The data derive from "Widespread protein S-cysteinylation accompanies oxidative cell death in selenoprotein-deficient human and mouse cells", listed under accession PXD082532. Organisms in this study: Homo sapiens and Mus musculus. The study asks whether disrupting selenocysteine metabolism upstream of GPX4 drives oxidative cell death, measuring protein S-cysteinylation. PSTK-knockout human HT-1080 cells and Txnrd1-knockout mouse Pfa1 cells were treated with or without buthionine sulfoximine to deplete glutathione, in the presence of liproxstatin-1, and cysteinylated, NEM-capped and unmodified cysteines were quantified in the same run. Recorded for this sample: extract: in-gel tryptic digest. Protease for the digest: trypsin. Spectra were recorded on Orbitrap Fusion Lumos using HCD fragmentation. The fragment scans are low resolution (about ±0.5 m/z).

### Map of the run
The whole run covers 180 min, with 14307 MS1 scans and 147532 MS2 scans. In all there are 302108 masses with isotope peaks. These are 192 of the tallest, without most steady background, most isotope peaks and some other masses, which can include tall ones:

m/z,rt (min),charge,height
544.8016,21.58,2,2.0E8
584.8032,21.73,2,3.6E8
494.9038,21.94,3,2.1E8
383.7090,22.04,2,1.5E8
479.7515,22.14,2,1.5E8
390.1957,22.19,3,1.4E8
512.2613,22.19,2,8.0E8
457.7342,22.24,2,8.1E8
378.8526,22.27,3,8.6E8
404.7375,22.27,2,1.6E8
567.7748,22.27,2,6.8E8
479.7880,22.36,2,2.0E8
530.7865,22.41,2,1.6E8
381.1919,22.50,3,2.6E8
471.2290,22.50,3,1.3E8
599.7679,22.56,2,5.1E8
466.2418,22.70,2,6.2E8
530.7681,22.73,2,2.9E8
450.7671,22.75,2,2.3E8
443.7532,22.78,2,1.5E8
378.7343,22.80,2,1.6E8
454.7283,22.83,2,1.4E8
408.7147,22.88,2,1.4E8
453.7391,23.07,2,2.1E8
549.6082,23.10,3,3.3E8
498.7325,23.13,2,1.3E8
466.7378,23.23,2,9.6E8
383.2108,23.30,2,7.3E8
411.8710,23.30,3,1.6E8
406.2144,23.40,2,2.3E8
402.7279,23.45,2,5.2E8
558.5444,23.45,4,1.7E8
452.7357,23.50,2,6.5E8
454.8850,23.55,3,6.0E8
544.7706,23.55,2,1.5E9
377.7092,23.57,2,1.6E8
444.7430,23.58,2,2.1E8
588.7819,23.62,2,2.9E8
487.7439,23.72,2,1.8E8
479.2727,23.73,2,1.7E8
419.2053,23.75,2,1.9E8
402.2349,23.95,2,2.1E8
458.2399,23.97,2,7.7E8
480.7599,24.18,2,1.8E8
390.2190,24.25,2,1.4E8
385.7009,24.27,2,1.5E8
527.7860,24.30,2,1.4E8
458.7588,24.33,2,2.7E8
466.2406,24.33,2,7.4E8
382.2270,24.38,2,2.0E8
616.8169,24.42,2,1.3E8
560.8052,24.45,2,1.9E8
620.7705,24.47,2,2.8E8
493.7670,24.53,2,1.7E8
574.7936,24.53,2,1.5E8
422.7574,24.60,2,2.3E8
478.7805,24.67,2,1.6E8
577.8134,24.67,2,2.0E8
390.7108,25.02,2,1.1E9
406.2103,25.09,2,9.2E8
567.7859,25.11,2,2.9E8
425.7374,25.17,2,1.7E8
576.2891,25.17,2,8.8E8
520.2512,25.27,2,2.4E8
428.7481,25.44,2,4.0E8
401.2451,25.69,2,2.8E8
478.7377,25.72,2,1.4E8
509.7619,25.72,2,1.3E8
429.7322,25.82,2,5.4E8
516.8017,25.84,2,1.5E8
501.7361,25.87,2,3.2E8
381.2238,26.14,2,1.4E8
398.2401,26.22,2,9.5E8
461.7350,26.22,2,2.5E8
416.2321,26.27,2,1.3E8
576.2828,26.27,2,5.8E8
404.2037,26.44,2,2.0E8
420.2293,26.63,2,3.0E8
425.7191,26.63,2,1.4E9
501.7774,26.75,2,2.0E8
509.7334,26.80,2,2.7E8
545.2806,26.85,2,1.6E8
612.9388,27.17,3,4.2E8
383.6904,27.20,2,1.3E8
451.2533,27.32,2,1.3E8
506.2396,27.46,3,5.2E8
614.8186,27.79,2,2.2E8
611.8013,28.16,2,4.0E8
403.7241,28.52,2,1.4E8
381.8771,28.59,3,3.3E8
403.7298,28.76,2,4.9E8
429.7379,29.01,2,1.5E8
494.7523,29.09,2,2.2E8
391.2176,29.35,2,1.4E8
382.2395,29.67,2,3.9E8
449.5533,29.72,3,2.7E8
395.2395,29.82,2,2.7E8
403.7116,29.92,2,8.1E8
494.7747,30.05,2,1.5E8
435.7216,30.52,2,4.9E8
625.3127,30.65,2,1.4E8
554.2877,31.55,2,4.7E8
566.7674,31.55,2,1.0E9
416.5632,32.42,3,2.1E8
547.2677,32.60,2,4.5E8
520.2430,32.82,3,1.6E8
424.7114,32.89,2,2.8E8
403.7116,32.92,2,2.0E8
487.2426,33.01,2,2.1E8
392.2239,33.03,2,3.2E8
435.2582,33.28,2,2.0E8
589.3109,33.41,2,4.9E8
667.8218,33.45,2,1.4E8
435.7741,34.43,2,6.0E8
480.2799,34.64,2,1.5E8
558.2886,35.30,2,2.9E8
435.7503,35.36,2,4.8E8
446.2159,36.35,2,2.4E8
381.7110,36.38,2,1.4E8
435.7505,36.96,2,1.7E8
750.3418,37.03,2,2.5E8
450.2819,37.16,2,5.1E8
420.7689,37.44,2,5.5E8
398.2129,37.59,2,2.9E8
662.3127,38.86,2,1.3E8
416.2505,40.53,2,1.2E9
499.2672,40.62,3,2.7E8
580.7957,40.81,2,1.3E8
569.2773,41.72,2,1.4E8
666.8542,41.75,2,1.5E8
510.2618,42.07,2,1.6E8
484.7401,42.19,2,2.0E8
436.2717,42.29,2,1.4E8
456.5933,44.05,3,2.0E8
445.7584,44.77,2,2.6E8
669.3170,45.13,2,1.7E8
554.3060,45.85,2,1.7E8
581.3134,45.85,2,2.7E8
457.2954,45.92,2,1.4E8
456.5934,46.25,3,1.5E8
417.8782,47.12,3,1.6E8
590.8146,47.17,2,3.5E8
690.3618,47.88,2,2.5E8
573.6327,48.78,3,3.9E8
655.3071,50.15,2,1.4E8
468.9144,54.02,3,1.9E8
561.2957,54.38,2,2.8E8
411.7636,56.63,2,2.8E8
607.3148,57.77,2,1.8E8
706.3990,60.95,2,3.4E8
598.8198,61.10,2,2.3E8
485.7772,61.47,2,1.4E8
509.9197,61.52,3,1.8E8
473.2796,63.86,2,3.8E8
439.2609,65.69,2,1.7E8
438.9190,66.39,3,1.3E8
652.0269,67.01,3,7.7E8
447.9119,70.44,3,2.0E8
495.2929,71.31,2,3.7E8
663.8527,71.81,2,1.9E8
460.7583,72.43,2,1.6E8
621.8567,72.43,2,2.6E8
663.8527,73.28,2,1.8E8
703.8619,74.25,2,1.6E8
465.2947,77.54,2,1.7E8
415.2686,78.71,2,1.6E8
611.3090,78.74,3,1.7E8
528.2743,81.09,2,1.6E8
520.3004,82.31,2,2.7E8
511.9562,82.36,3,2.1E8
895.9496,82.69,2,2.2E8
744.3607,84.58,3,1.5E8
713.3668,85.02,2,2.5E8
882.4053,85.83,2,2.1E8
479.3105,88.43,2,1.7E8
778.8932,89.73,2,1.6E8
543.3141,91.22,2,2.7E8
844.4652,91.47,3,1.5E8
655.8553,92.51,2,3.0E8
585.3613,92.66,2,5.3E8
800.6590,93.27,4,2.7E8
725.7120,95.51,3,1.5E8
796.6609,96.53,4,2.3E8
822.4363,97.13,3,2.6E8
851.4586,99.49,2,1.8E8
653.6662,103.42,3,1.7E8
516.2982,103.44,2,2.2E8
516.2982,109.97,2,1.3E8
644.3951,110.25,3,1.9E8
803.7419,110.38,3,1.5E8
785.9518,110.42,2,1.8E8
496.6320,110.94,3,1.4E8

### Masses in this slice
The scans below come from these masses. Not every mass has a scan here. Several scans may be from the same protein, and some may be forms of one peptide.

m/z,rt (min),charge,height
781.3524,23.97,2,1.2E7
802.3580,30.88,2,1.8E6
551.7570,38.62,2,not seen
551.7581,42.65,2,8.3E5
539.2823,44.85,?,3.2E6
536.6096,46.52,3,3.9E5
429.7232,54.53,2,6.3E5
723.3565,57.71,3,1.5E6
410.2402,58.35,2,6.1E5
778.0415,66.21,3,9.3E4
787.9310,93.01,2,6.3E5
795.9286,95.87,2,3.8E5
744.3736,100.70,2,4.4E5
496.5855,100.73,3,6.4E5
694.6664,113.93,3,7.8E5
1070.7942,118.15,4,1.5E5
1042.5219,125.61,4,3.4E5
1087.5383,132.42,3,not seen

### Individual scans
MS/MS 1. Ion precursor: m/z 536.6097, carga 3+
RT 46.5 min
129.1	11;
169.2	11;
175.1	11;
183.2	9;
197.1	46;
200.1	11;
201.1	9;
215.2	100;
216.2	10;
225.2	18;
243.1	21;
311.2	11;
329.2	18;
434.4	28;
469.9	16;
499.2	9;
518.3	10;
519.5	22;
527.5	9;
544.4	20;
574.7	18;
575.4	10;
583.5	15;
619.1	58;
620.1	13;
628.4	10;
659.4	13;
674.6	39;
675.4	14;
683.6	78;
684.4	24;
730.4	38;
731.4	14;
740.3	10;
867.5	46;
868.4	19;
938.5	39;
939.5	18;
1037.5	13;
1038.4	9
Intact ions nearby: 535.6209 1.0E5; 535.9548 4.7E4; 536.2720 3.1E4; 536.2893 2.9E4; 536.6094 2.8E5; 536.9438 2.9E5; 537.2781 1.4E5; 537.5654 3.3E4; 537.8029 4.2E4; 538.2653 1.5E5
Plausible peptides: no reliable match

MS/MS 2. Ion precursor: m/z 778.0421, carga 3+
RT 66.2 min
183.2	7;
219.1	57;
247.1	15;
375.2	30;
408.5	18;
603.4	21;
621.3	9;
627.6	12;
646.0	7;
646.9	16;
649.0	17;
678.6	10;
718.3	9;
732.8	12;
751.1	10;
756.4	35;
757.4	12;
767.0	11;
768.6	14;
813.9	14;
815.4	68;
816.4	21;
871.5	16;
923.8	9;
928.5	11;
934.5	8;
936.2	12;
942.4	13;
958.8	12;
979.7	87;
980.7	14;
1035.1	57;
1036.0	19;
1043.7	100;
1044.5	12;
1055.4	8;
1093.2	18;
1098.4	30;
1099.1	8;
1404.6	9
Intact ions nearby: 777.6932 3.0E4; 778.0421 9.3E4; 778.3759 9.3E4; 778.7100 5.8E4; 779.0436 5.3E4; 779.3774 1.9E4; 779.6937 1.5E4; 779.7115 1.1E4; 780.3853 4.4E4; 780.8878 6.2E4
Plausible peptides:
1. M(ox)VQSEDDARQDIIPDVEISR (almost certain)
From: MAP kinase-activating death domain protein (MADD, Q8WXG6, Homo sapiens)
Fragment assignments: 219.1 -> a2, 247.1 -> b2, 375.2 -> y3 or b3, 408.5 -> y7 2+, 603.4 -> y5, 646.0 -> b11 2+, 718.3 -> y6, 756.4 -> y13 2+, 813.9 -> y14 2+, 815.4 -> y7, 816.4 -> y7 M+1, 871.5 -> y15 2+, 928.5 -> y8, 936.2 -> y16 2+, 979.7 -> y17 2+ or b17 2+, 1043.7 -> y18 2+, 1093.2 -> y19 2+, 1404.6 -> b12

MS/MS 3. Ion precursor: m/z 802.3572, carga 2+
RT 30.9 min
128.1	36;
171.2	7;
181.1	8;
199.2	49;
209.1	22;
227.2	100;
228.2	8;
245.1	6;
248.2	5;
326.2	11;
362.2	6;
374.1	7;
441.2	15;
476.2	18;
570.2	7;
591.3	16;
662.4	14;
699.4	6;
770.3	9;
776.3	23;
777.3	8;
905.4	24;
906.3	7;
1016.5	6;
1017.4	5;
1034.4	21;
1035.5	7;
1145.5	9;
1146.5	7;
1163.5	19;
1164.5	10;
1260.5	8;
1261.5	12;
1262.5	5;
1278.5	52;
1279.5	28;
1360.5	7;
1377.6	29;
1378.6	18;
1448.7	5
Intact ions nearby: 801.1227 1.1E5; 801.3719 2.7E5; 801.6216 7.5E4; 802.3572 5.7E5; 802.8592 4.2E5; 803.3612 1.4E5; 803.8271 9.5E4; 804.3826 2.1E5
Plausible peptides:
1. (ac)-LAVDEEENADNNTK (highly likely)
From: Transferrin receptor protein 1 (TFRC, P02786, Homo sapiens)
Fragment assignments: 128.1 -> a1, 199.2 -> a2, 209.1 -> b2-H2O, 227.2 -> b2, 248.2 -> y2, 326.2 -> b3, 362.2 -> y3, 441.2 -> b4, 476.2 -> y4, 570.2 -> b5, 591.3 -> y5, 662.4 -> y6, 699.4 -> b6, 776.3 -> y7, 777.3 -> y7 M+1, 905.4 -> y8, 906.3 -> y8 M+1, 1016.5 -> y9-H2O, 1034.4 -> y9, 1035.5 -> y9 M+1, 1145.5 -> y10-H2O, 1163.5 -> y10, 1164.5 -> y10 M+1, 1260.5 -> y11-H2O, 1261.5 -> y11-NH3, 1262.5 -> y11-NH3 M+1, 1278.5 -> y11, 1279.5 -> y11 M+1, 1360.5 -> y12-NH3, 1377.6 -> y12, 1378.6 -> y12 M+1, 1448.7 -> y13

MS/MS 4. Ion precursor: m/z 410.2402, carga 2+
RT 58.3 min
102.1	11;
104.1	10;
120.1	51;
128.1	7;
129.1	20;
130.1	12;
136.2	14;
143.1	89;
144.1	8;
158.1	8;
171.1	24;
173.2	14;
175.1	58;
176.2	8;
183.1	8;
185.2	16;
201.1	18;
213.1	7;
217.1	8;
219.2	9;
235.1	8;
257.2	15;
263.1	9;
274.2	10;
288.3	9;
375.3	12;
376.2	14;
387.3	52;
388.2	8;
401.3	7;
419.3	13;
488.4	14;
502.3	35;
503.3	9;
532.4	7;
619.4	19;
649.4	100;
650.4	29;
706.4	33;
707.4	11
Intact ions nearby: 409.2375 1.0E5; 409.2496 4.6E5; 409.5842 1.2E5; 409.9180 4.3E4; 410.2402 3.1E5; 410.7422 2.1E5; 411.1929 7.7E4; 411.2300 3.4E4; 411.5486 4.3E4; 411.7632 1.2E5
Plausible peptides:
1. LSMLSIR (highly likely)
Fragment assignments: 104.1 -> M immonium, 158.1 -> y1-NH3, 173.2 -> a2, 175.1 -> y1, 183.1 -> b2-H2O, 201.1 -> b2, 288.3 -> y2, 375.3 -> y3, 401.3 -> parent-H2O 2+, 488.4 -> y4, 532.4 -> b5, 619.4 -> y5, 706.4 -> y6, 707.4 -> y6 M+1

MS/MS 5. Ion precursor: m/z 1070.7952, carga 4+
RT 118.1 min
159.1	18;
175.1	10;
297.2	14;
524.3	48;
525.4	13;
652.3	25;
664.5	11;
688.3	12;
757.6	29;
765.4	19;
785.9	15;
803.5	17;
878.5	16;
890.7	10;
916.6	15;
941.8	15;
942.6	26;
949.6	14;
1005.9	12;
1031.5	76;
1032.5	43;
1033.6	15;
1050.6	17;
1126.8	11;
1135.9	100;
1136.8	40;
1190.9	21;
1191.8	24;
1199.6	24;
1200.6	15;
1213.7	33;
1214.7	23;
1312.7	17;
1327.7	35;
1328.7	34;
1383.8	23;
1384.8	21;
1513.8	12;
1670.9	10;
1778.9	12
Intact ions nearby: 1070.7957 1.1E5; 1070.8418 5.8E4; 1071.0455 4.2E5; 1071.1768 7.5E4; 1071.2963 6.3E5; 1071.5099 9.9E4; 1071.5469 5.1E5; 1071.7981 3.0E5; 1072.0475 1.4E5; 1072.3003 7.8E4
Plausible peptides:
1. RALEAFDLDPAQWGVNVQPYSGSPANLAVYTALLQPHDR (almost certain)
From: Serine hydroxymethyltransferase, mitochondrial (SHMT2, P34897, Homo sapiens)
Fragment assignments: 159.1 -> W immonium, 175.1 -> y1, 524.3 -> y4, 525.4 -> y4 M+1, 652.3 -> y5, 664.5 -> b12 2+, 688.3 -> b6, 757.6 -> b13 2+ or y21 3+, 765.4 -> y6, 785.9 -> b14 2+, 803.5 -> b7, 878.5 -> y7, 916.6 -> b8, 949.6 -> y8, 1005.9 -> y19 2+ or b18 2+, 1031.5 -> b9, 1032.5 -> b9 M+1, 1050.6 -> y9, 1135.9 -> y21 2+ or b20 2+, 1199.6 -> b11 or y22 2+, 1213.7 -> y10, 1214.7 -> y10 M+1, 1312.7 -> y11, 1327.7 -> b12, 1328.7 -> b12 M+1, 1383.8 -> y12 or b26-H2O 2+, 1513.8 -> b13, 1778.9 -> y16

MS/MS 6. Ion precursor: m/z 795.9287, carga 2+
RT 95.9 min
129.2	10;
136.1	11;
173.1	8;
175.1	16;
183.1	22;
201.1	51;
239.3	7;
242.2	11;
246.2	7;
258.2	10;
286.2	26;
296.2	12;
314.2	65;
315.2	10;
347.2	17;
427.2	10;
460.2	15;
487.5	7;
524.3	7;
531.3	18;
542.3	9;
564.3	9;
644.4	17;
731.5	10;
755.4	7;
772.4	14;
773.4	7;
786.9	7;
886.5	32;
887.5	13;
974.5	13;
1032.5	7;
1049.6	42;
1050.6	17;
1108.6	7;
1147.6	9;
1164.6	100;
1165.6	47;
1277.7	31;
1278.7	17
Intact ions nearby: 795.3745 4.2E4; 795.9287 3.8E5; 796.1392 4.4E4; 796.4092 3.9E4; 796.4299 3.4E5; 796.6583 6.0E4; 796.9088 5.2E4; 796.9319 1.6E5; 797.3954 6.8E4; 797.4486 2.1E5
Plausible peptides:
1. (ac)-TGLIDYNQLALTAR (more likely than not)
From: Serine hydroxymethyltransferase, mitochondrial (SHMT2, P34897, Homo sapiens), if the peptide is right
Fragment assignments: 136.1 -> Y immonium, 173.1 -> a2, 175.1 -> y1, 183.1 -> b2-H2O, 201.1 -> b2, 246.2 -> y2, 286.2 -> a3, 296.2 -> b3-H2O, 314.2 -> b3, 347.2 -> y3, 427.2 -> b4, 460.2 -> y4, 524.3 -> b5-H2O, 531.3 -> y5, 542.3 -> b5, 644.4 -> y6, 755.4 -> y7-NH3, 772.4 -> y7, 773.4 -> y7 M+1, 786.9 -> parent-H2O 2+, 886.5 -> y8, 887.5 -> y8 M+1, 1049.6 -> y9, 1050.6 -> y9 M+1, 1147.6 -> y10-NH3, 1164.6 -> y10, 1165.6 -> y10 M+1, 1277.7 -> y11, 1278.7 -> y11 M+1

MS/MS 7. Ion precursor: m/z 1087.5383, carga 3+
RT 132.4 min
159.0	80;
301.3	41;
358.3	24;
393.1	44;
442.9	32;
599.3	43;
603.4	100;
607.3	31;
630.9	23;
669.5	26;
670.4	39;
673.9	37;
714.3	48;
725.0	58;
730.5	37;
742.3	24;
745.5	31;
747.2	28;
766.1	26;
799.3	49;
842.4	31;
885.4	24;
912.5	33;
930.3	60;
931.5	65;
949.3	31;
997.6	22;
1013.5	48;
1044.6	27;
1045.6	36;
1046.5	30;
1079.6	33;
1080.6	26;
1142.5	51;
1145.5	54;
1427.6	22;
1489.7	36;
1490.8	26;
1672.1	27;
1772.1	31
Plausible peptides:
1. LDNNKELAFFANALEEVSIETIEAGFM(ox)TK (highly likely)
From: Isocitrate dehydrogenase [NADP] cytoplasmic (IDH1, O75874, Homo sapiens)
Fragment assignments: 599.3 -> y5, 670.4 -> y6, 714.3 -> b6, 725.0 -> b13 2+, 799.3 -> y7, 912.5 -> y8, 1013.5 -> y9, 1045.6 -> b9, 1046.5 -> b9 M+1, 1142.5 -> y10

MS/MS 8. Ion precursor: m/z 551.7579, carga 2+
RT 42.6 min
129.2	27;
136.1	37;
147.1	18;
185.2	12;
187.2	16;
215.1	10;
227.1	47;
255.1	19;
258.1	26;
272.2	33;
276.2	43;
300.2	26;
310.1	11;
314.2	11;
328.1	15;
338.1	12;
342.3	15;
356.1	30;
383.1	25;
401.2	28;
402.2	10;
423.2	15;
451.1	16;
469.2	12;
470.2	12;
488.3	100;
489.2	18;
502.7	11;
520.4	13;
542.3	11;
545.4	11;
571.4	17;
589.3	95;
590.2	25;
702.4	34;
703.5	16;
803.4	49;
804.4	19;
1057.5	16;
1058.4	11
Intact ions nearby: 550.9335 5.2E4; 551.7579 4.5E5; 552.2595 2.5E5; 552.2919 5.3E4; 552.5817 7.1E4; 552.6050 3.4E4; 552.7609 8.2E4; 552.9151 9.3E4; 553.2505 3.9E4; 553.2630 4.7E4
Plausible peptides:
1. C(nem)ATITPDEK (almost certain)
From: Isocitrate dehydrogenase [NADP] cytoplasmic (IDH1, O75874, Homo sapiens)
Fragment assignments: 129.2 -> y1-H2O, 147.1 -> y1, 258.1 -> y2-H2O, 272.2 -> a2, 276.2 -> y2, 300.2 -> b2, 383.1 -> b3-H2O, 401.2 -> b3, 402.2 -> b3 M+1, 488.3 -> y4, 489.2 -> y4 M+1, 589.3 -> y5, 590.2 -> y5 M+1, 702.4 -> y6, 703.5 -> y6 M+1, 803.4 -> y7, 804.4 -> y7 M+1

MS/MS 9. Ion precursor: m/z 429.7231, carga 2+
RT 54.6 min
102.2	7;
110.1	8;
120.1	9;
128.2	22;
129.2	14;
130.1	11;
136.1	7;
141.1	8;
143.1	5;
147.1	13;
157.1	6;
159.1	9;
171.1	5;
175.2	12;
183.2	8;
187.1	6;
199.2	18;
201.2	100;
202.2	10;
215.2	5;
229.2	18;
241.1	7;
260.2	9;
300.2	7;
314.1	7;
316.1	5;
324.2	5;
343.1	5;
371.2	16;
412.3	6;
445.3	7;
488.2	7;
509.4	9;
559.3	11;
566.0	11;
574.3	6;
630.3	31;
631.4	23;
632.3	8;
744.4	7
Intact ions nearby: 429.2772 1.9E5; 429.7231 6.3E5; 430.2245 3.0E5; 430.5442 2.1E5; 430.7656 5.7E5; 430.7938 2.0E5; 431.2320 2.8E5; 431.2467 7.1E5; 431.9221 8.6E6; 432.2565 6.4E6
Plausible peptides:
1. DLAAC(nem)IK (highly likely)
From: Isocitrate dehydrogenase [NADP] cytoplasmic (IDH1, O75874, Homo sapiens)
Fragment assignments: 147.1 -> y1, 201.2 -> a2, 229.2 -> b2, 260.2 -> y2, 300.2 -> b3, 371.2 -> b4, 488.2 -> y3, 559.3 -> y4, 630.3 -> y5

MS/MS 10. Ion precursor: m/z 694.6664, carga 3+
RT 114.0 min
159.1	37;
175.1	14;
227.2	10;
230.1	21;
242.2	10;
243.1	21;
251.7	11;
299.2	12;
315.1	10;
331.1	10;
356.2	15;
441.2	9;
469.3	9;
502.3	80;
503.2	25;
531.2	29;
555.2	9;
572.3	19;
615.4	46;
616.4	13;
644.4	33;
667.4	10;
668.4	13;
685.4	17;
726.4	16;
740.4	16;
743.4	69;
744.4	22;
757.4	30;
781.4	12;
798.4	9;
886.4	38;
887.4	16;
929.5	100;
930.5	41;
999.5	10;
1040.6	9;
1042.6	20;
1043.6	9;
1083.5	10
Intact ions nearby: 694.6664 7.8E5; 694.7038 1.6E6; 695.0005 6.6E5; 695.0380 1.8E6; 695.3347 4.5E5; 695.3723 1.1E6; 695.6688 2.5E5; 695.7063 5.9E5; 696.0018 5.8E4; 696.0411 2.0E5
Plausible peptides:
1. YYGGAEVVDEIELLC(nem)QR (almost certain)
From: Serine hydroxymethyltransferase, mitochondrial (SHMT2, P34897, Homo sapiens)
Fragment assignments: 175.1 -> y1, 299.2 -> a2, 356.2 -> a3, 441.2 -> b4, 531.2 -> y3, 644.4 -> y4, 740.4 -> b7, 757.4 -> y5, 886.4 -> y6, 887.4 -> y6 M+1, 999.5 -> y7, 1083.5 -> b10

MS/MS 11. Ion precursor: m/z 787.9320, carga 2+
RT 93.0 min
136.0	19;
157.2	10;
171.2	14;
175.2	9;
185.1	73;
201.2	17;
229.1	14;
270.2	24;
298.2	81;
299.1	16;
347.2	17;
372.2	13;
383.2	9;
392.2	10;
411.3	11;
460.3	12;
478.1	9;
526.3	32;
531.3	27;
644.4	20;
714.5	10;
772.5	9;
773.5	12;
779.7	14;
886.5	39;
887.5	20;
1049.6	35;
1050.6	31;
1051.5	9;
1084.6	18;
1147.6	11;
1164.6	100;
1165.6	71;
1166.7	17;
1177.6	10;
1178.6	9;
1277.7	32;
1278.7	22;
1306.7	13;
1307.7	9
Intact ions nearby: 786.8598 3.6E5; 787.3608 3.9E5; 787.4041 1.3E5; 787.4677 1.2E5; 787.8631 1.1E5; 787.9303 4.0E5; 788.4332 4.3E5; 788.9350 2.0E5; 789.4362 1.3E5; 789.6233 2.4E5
Plausible peptides:
1. (+26)-TGLIDYNQLALTAR (highly likely)
From: Serine hydroxymethyltransferase, mitochondrial (SHMT2, P34897, Homo sapiens)
Fragment assignments: 136.0 -> Y immonium, 157.2 -> a2 or y1-H2O, 175.2 -> y1, 185.1 -> b2, 229.1 -> y2-NH3, 270.2 -> a3, 298.2 -> b3, 347.2 -> y3, 383.2 -> a4, 411.3 -> b4, 460.3 -> y4, 526.3 -> b5, 531.3 -> y5, 644.4 -> y6, 772.5 -> y7, 886.5 -> y8, 887.5 -> y8 M+1, 1049.6 -> y9, 1147.6 -> y10-NH3, 1164.6 -> y10, 1165.6 -> y10 M+1, 1277.7 -> y11, 1278.7 -> y11 M+1

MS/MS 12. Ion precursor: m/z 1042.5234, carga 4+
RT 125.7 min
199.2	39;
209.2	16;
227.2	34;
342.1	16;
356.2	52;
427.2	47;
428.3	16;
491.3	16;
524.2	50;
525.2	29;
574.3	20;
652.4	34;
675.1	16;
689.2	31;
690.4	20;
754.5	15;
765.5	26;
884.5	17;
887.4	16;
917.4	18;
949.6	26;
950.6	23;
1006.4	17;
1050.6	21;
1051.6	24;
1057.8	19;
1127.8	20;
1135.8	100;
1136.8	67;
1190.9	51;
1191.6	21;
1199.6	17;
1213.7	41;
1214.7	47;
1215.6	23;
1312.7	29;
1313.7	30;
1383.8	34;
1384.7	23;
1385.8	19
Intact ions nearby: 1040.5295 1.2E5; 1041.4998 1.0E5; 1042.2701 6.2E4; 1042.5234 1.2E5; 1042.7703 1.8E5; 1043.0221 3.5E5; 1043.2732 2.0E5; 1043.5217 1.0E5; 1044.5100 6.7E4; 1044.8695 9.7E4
Plausible peptides:
1. (carb)-ALEAFDLDPAQWGVNVQPYSGSPANLAVYTALLQPHDR (less likely)
From: Serine hydroxymethyltransferase, mitochondrial (SHMT2, P34897, Homo sapiens), if the peptide is right
Fragment assignments: 427.2 -> y3, 524.2 -> y4, 652.4 -> y5, 765.5 -> y6, 949.6 -> y8, 1050.6 -> y9, 1051.6 -> y29 3+, 1135.8 -> y21 2+, 1199.6 -> y22 2+, 1213.7 -> y10, 1214.7 -> b11, 1215.6 -> b11 M+1, 1312.7 -> y11, 1383.8 -> y12, 1384.7 -> y12 M+1

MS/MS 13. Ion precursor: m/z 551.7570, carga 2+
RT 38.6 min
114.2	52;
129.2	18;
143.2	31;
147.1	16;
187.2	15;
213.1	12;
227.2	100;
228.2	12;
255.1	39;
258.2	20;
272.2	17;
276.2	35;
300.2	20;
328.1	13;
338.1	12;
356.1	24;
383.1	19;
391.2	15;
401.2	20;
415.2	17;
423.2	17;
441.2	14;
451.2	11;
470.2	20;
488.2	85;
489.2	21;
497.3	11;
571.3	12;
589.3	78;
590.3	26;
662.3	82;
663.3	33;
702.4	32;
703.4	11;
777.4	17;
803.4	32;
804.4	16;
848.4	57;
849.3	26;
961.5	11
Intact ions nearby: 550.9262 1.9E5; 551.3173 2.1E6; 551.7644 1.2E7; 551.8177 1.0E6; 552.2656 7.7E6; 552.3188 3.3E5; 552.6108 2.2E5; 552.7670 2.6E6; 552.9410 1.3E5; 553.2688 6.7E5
Same precursor as scan 8, but 4 min earlier. Recurring here: that scan's b2, b3, y1, y2, y4, y5, y6 and y7.
Plausible peptides:
1. C(nem)ATITPDEK (almost certain)
From: Isocitrate dehydrogenase [NADP] cytoplasmic (IDH1, O75874, Homo sapiens)
Fragment assignments: 129.2 -> y1-H2O, 147.1 -> y1, 258.2 -> y2-H2O, 272.2 -> a2, 276.2 -> y2, 300.2 -> b2, 383.1 -> b3-H2O, 391.2 -> y3, 401.2 -> b3, 470.2 -> y4-H2O, 488.2 -> y4, 489.2 -> y4 M+1, 571.3 -> y5-H2O, 589.3 -> y5, 590.3 -> y5 M+1, 702.4 -> y6, 703.4 -> y6 M+1, 803.4 -> y7, 804.4 -> y7 M+1

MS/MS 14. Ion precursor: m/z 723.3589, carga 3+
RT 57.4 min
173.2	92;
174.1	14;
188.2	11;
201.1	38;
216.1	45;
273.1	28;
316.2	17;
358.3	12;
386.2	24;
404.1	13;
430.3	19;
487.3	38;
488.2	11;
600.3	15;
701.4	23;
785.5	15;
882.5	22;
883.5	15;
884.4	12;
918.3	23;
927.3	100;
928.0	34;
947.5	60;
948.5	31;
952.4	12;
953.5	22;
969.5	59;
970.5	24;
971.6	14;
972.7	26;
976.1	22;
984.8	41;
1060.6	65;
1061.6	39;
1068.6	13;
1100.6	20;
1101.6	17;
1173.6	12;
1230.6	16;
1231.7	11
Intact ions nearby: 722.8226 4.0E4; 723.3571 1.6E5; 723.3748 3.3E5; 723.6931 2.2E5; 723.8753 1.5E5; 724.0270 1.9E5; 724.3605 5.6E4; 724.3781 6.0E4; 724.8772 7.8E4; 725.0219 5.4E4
Plausible peptides:
1. SLDPSRPVTFVSNSNYAADK (highly likely)
From: Beta-glucuronidase (GUSB, P08236, Homo sapiens)
Fragment assignments: 173.2 -> a2, 201.1 -> b2, 316.2 -> b3, 386.2 -> y4-H2O, 404.1 -> y4, 600.3 -> b11 2+, 882.5 -> y8, 883.5 -> y8 M+1, 927.3 -> y17 2+, 952.4 -> y9-NH3, 953.5 -> b9, 969.5 -> y9, 970.5 -> y9 M+1, 984.8 -> y18 2+, 1068.6 -> y10, 1100.6 -> b10, 1101.6 -> b10 M+1

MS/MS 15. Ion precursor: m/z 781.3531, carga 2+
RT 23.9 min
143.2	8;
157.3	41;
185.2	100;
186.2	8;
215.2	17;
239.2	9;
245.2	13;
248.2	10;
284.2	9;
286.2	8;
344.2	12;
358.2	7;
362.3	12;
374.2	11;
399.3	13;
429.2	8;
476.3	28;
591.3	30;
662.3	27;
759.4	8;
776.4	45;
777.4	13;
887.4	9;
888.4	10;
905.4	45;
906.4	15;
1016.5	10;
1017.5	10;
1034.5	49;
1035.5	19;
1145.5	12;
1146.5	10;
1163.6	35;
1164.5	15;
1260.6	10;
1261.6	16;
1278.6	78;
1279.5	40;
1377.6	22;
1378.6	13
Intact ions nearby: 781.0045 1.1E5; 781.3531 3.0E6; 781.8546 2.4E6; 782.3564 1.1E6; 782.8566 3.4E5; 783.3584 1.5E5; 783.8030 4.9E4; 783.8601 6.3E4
Against scan 3, this peptide measures about 42.01 Da lighter. Shared peaks include scan 3's y5, y6, y7, y8, y9, y10, y11 and y12. Moved by the same mass: scan 3's b2 to 185.2, b3 to 284.2, b4 to 399.3.
Plausible peptides:
1. LAVDEEENADNNTK (almost certain)
From: Transferrin receptor protein 1 (TFRC, P02786, Homo sapiens)
Fragment assignments: 157.3 -> a2, 185.2 -> b2, 248.2 -> y2, 284.2 -> b3, 344.2 -> y3-H2O, 362.3 -> y3, 399.3 -> b4, 476.3 -> y4, 591.3 -> y5, 662.3 -> y6, 759.4 -> y7-NH3, 776.4 -> y7, 777.4 -> y7 M+1, 887.4 -> y8-H2O, 888.4 -> y8-NH3, 905.4 -> y8, 906.4 -> y8 M+1, 1016.5 -> y9-H2O, 1034.5 -> y9, 1035.5 -> y9 M+1, 1145.5 -> y10-H2O, 1163.6 -> y10, 1164.5 -> y10 M+1, 1260.6 -> y11-H2O, 1261.6 -> y11-NH3, 1278.6 -> y11, 1279.5 -> y11 M+1, 1377.6 -> y12, 1378.6 -> y12 M+1

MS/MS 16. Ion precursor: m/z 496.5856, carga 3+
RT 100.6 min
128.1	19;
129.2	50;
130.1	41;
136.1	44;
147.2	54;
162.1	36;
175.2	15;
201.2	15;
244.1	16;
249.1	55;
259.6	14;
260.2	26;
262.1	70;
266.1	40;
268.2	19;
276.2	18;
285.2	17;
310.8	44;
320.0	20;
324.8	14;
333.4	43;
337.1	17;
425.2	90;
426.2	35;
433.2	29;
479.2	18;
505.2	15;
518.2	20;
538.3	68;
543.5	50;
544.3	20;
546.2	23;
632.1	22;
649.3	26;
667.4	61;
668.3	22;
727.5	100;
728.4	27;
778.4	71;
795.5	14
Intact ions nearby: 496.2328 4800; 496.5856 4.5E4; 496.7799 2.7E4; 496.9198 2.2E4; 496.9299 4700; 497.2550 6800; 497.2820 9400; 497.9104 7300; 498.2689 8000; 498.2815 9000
Plausible peptides:
1. (ac)-FKDIFQEIYDK (highly likely)
From: Isocitrate dehydrogenase [NADP] cytoplasmic (IDH1, O75874, Homo sapiens)
Fragment assignments: 129.2 -> y1-H2O, 136.1 -> Y immonium, 147.2 -> y1, 162.1 -> a1, 244.1 -> y2-H2O, 262.1 -> y2, 425.2 -> y3, 426.2 -> y3 M+1, 433.2 -> b3, 538.3 -> y4, 546.2 -> b4, 667.4 -> y5, 668.3 -> y5 M+1, 795.5 -> y6

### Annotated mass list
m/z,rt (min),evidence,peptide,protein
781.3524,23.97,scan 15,LAVDEEENADNNTK,TFRC
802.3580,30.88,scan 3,(ac)-LAVDEEENADNNTK,TFRC
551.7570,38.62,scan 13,C(nem)ATITPDEK,IDH1
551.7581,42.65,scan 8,C(nem)ATITPDEK,IDH1
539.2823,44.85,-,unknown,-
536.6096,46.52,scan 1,unknown,-
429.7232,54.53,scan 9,DLAAC(nem)IK,IDH1
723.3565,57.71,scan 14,SLDPSRPVTFVSNSNYAADK,GUSB
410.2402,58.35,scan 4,LSMLSIR,-
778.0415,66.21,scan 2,M(ox)VQSEDDARQDIIPDVEISR,MADD
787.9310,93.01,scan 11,(+26)-TGLIDYNQLALTAR,SHMT2
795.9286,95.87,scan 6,(ac)-TGLIDYNQLALTAR (uncertain),"SHMT2, if the peptide is right"
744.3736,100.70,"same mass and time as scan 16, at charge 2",(ac)-FKDIFQEIYDK,IDH1
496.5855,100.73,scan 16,(ac)-FKDIFQEIYDK,IDH1
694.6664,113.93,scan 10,YYGGAEVVDEIELLC(nem)QR,SHMT2
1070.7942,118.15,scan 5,RALEAFDLDPAQWGVNVQPYSGSPANLAVYTALLQPHDR,SHMT2
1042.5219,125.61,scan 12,(carb)-ALEAFDLDPAQWGVNVQPYSGSPANLAVYTALLQPHDR (only a guess),"SHMT2, if the peptide is right"
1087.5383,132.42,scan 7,LDNNKELAFFANALEEVSIETIEAGFM(ox)TK,IDH1

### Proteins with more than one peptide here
- Scans 5, 10 and 11: 3 peptides of Serine hydroxymethyltransferase, mitochondrial (SHMT2, P34897, Homo sapiens). These scans cover residues 105-160 and 201-214 of its 504 residues. Scans 6 and 12 may belong here too.
- Scans 7, 8, 9, 13 and 16: 4 peptides of Isocitrate dehydrogenase [NADP] cytoplasmic (IDH1, O75874, Homo sapiens). These scans cover residues 73-81, 223-233 and 346-381 of its 414 residues.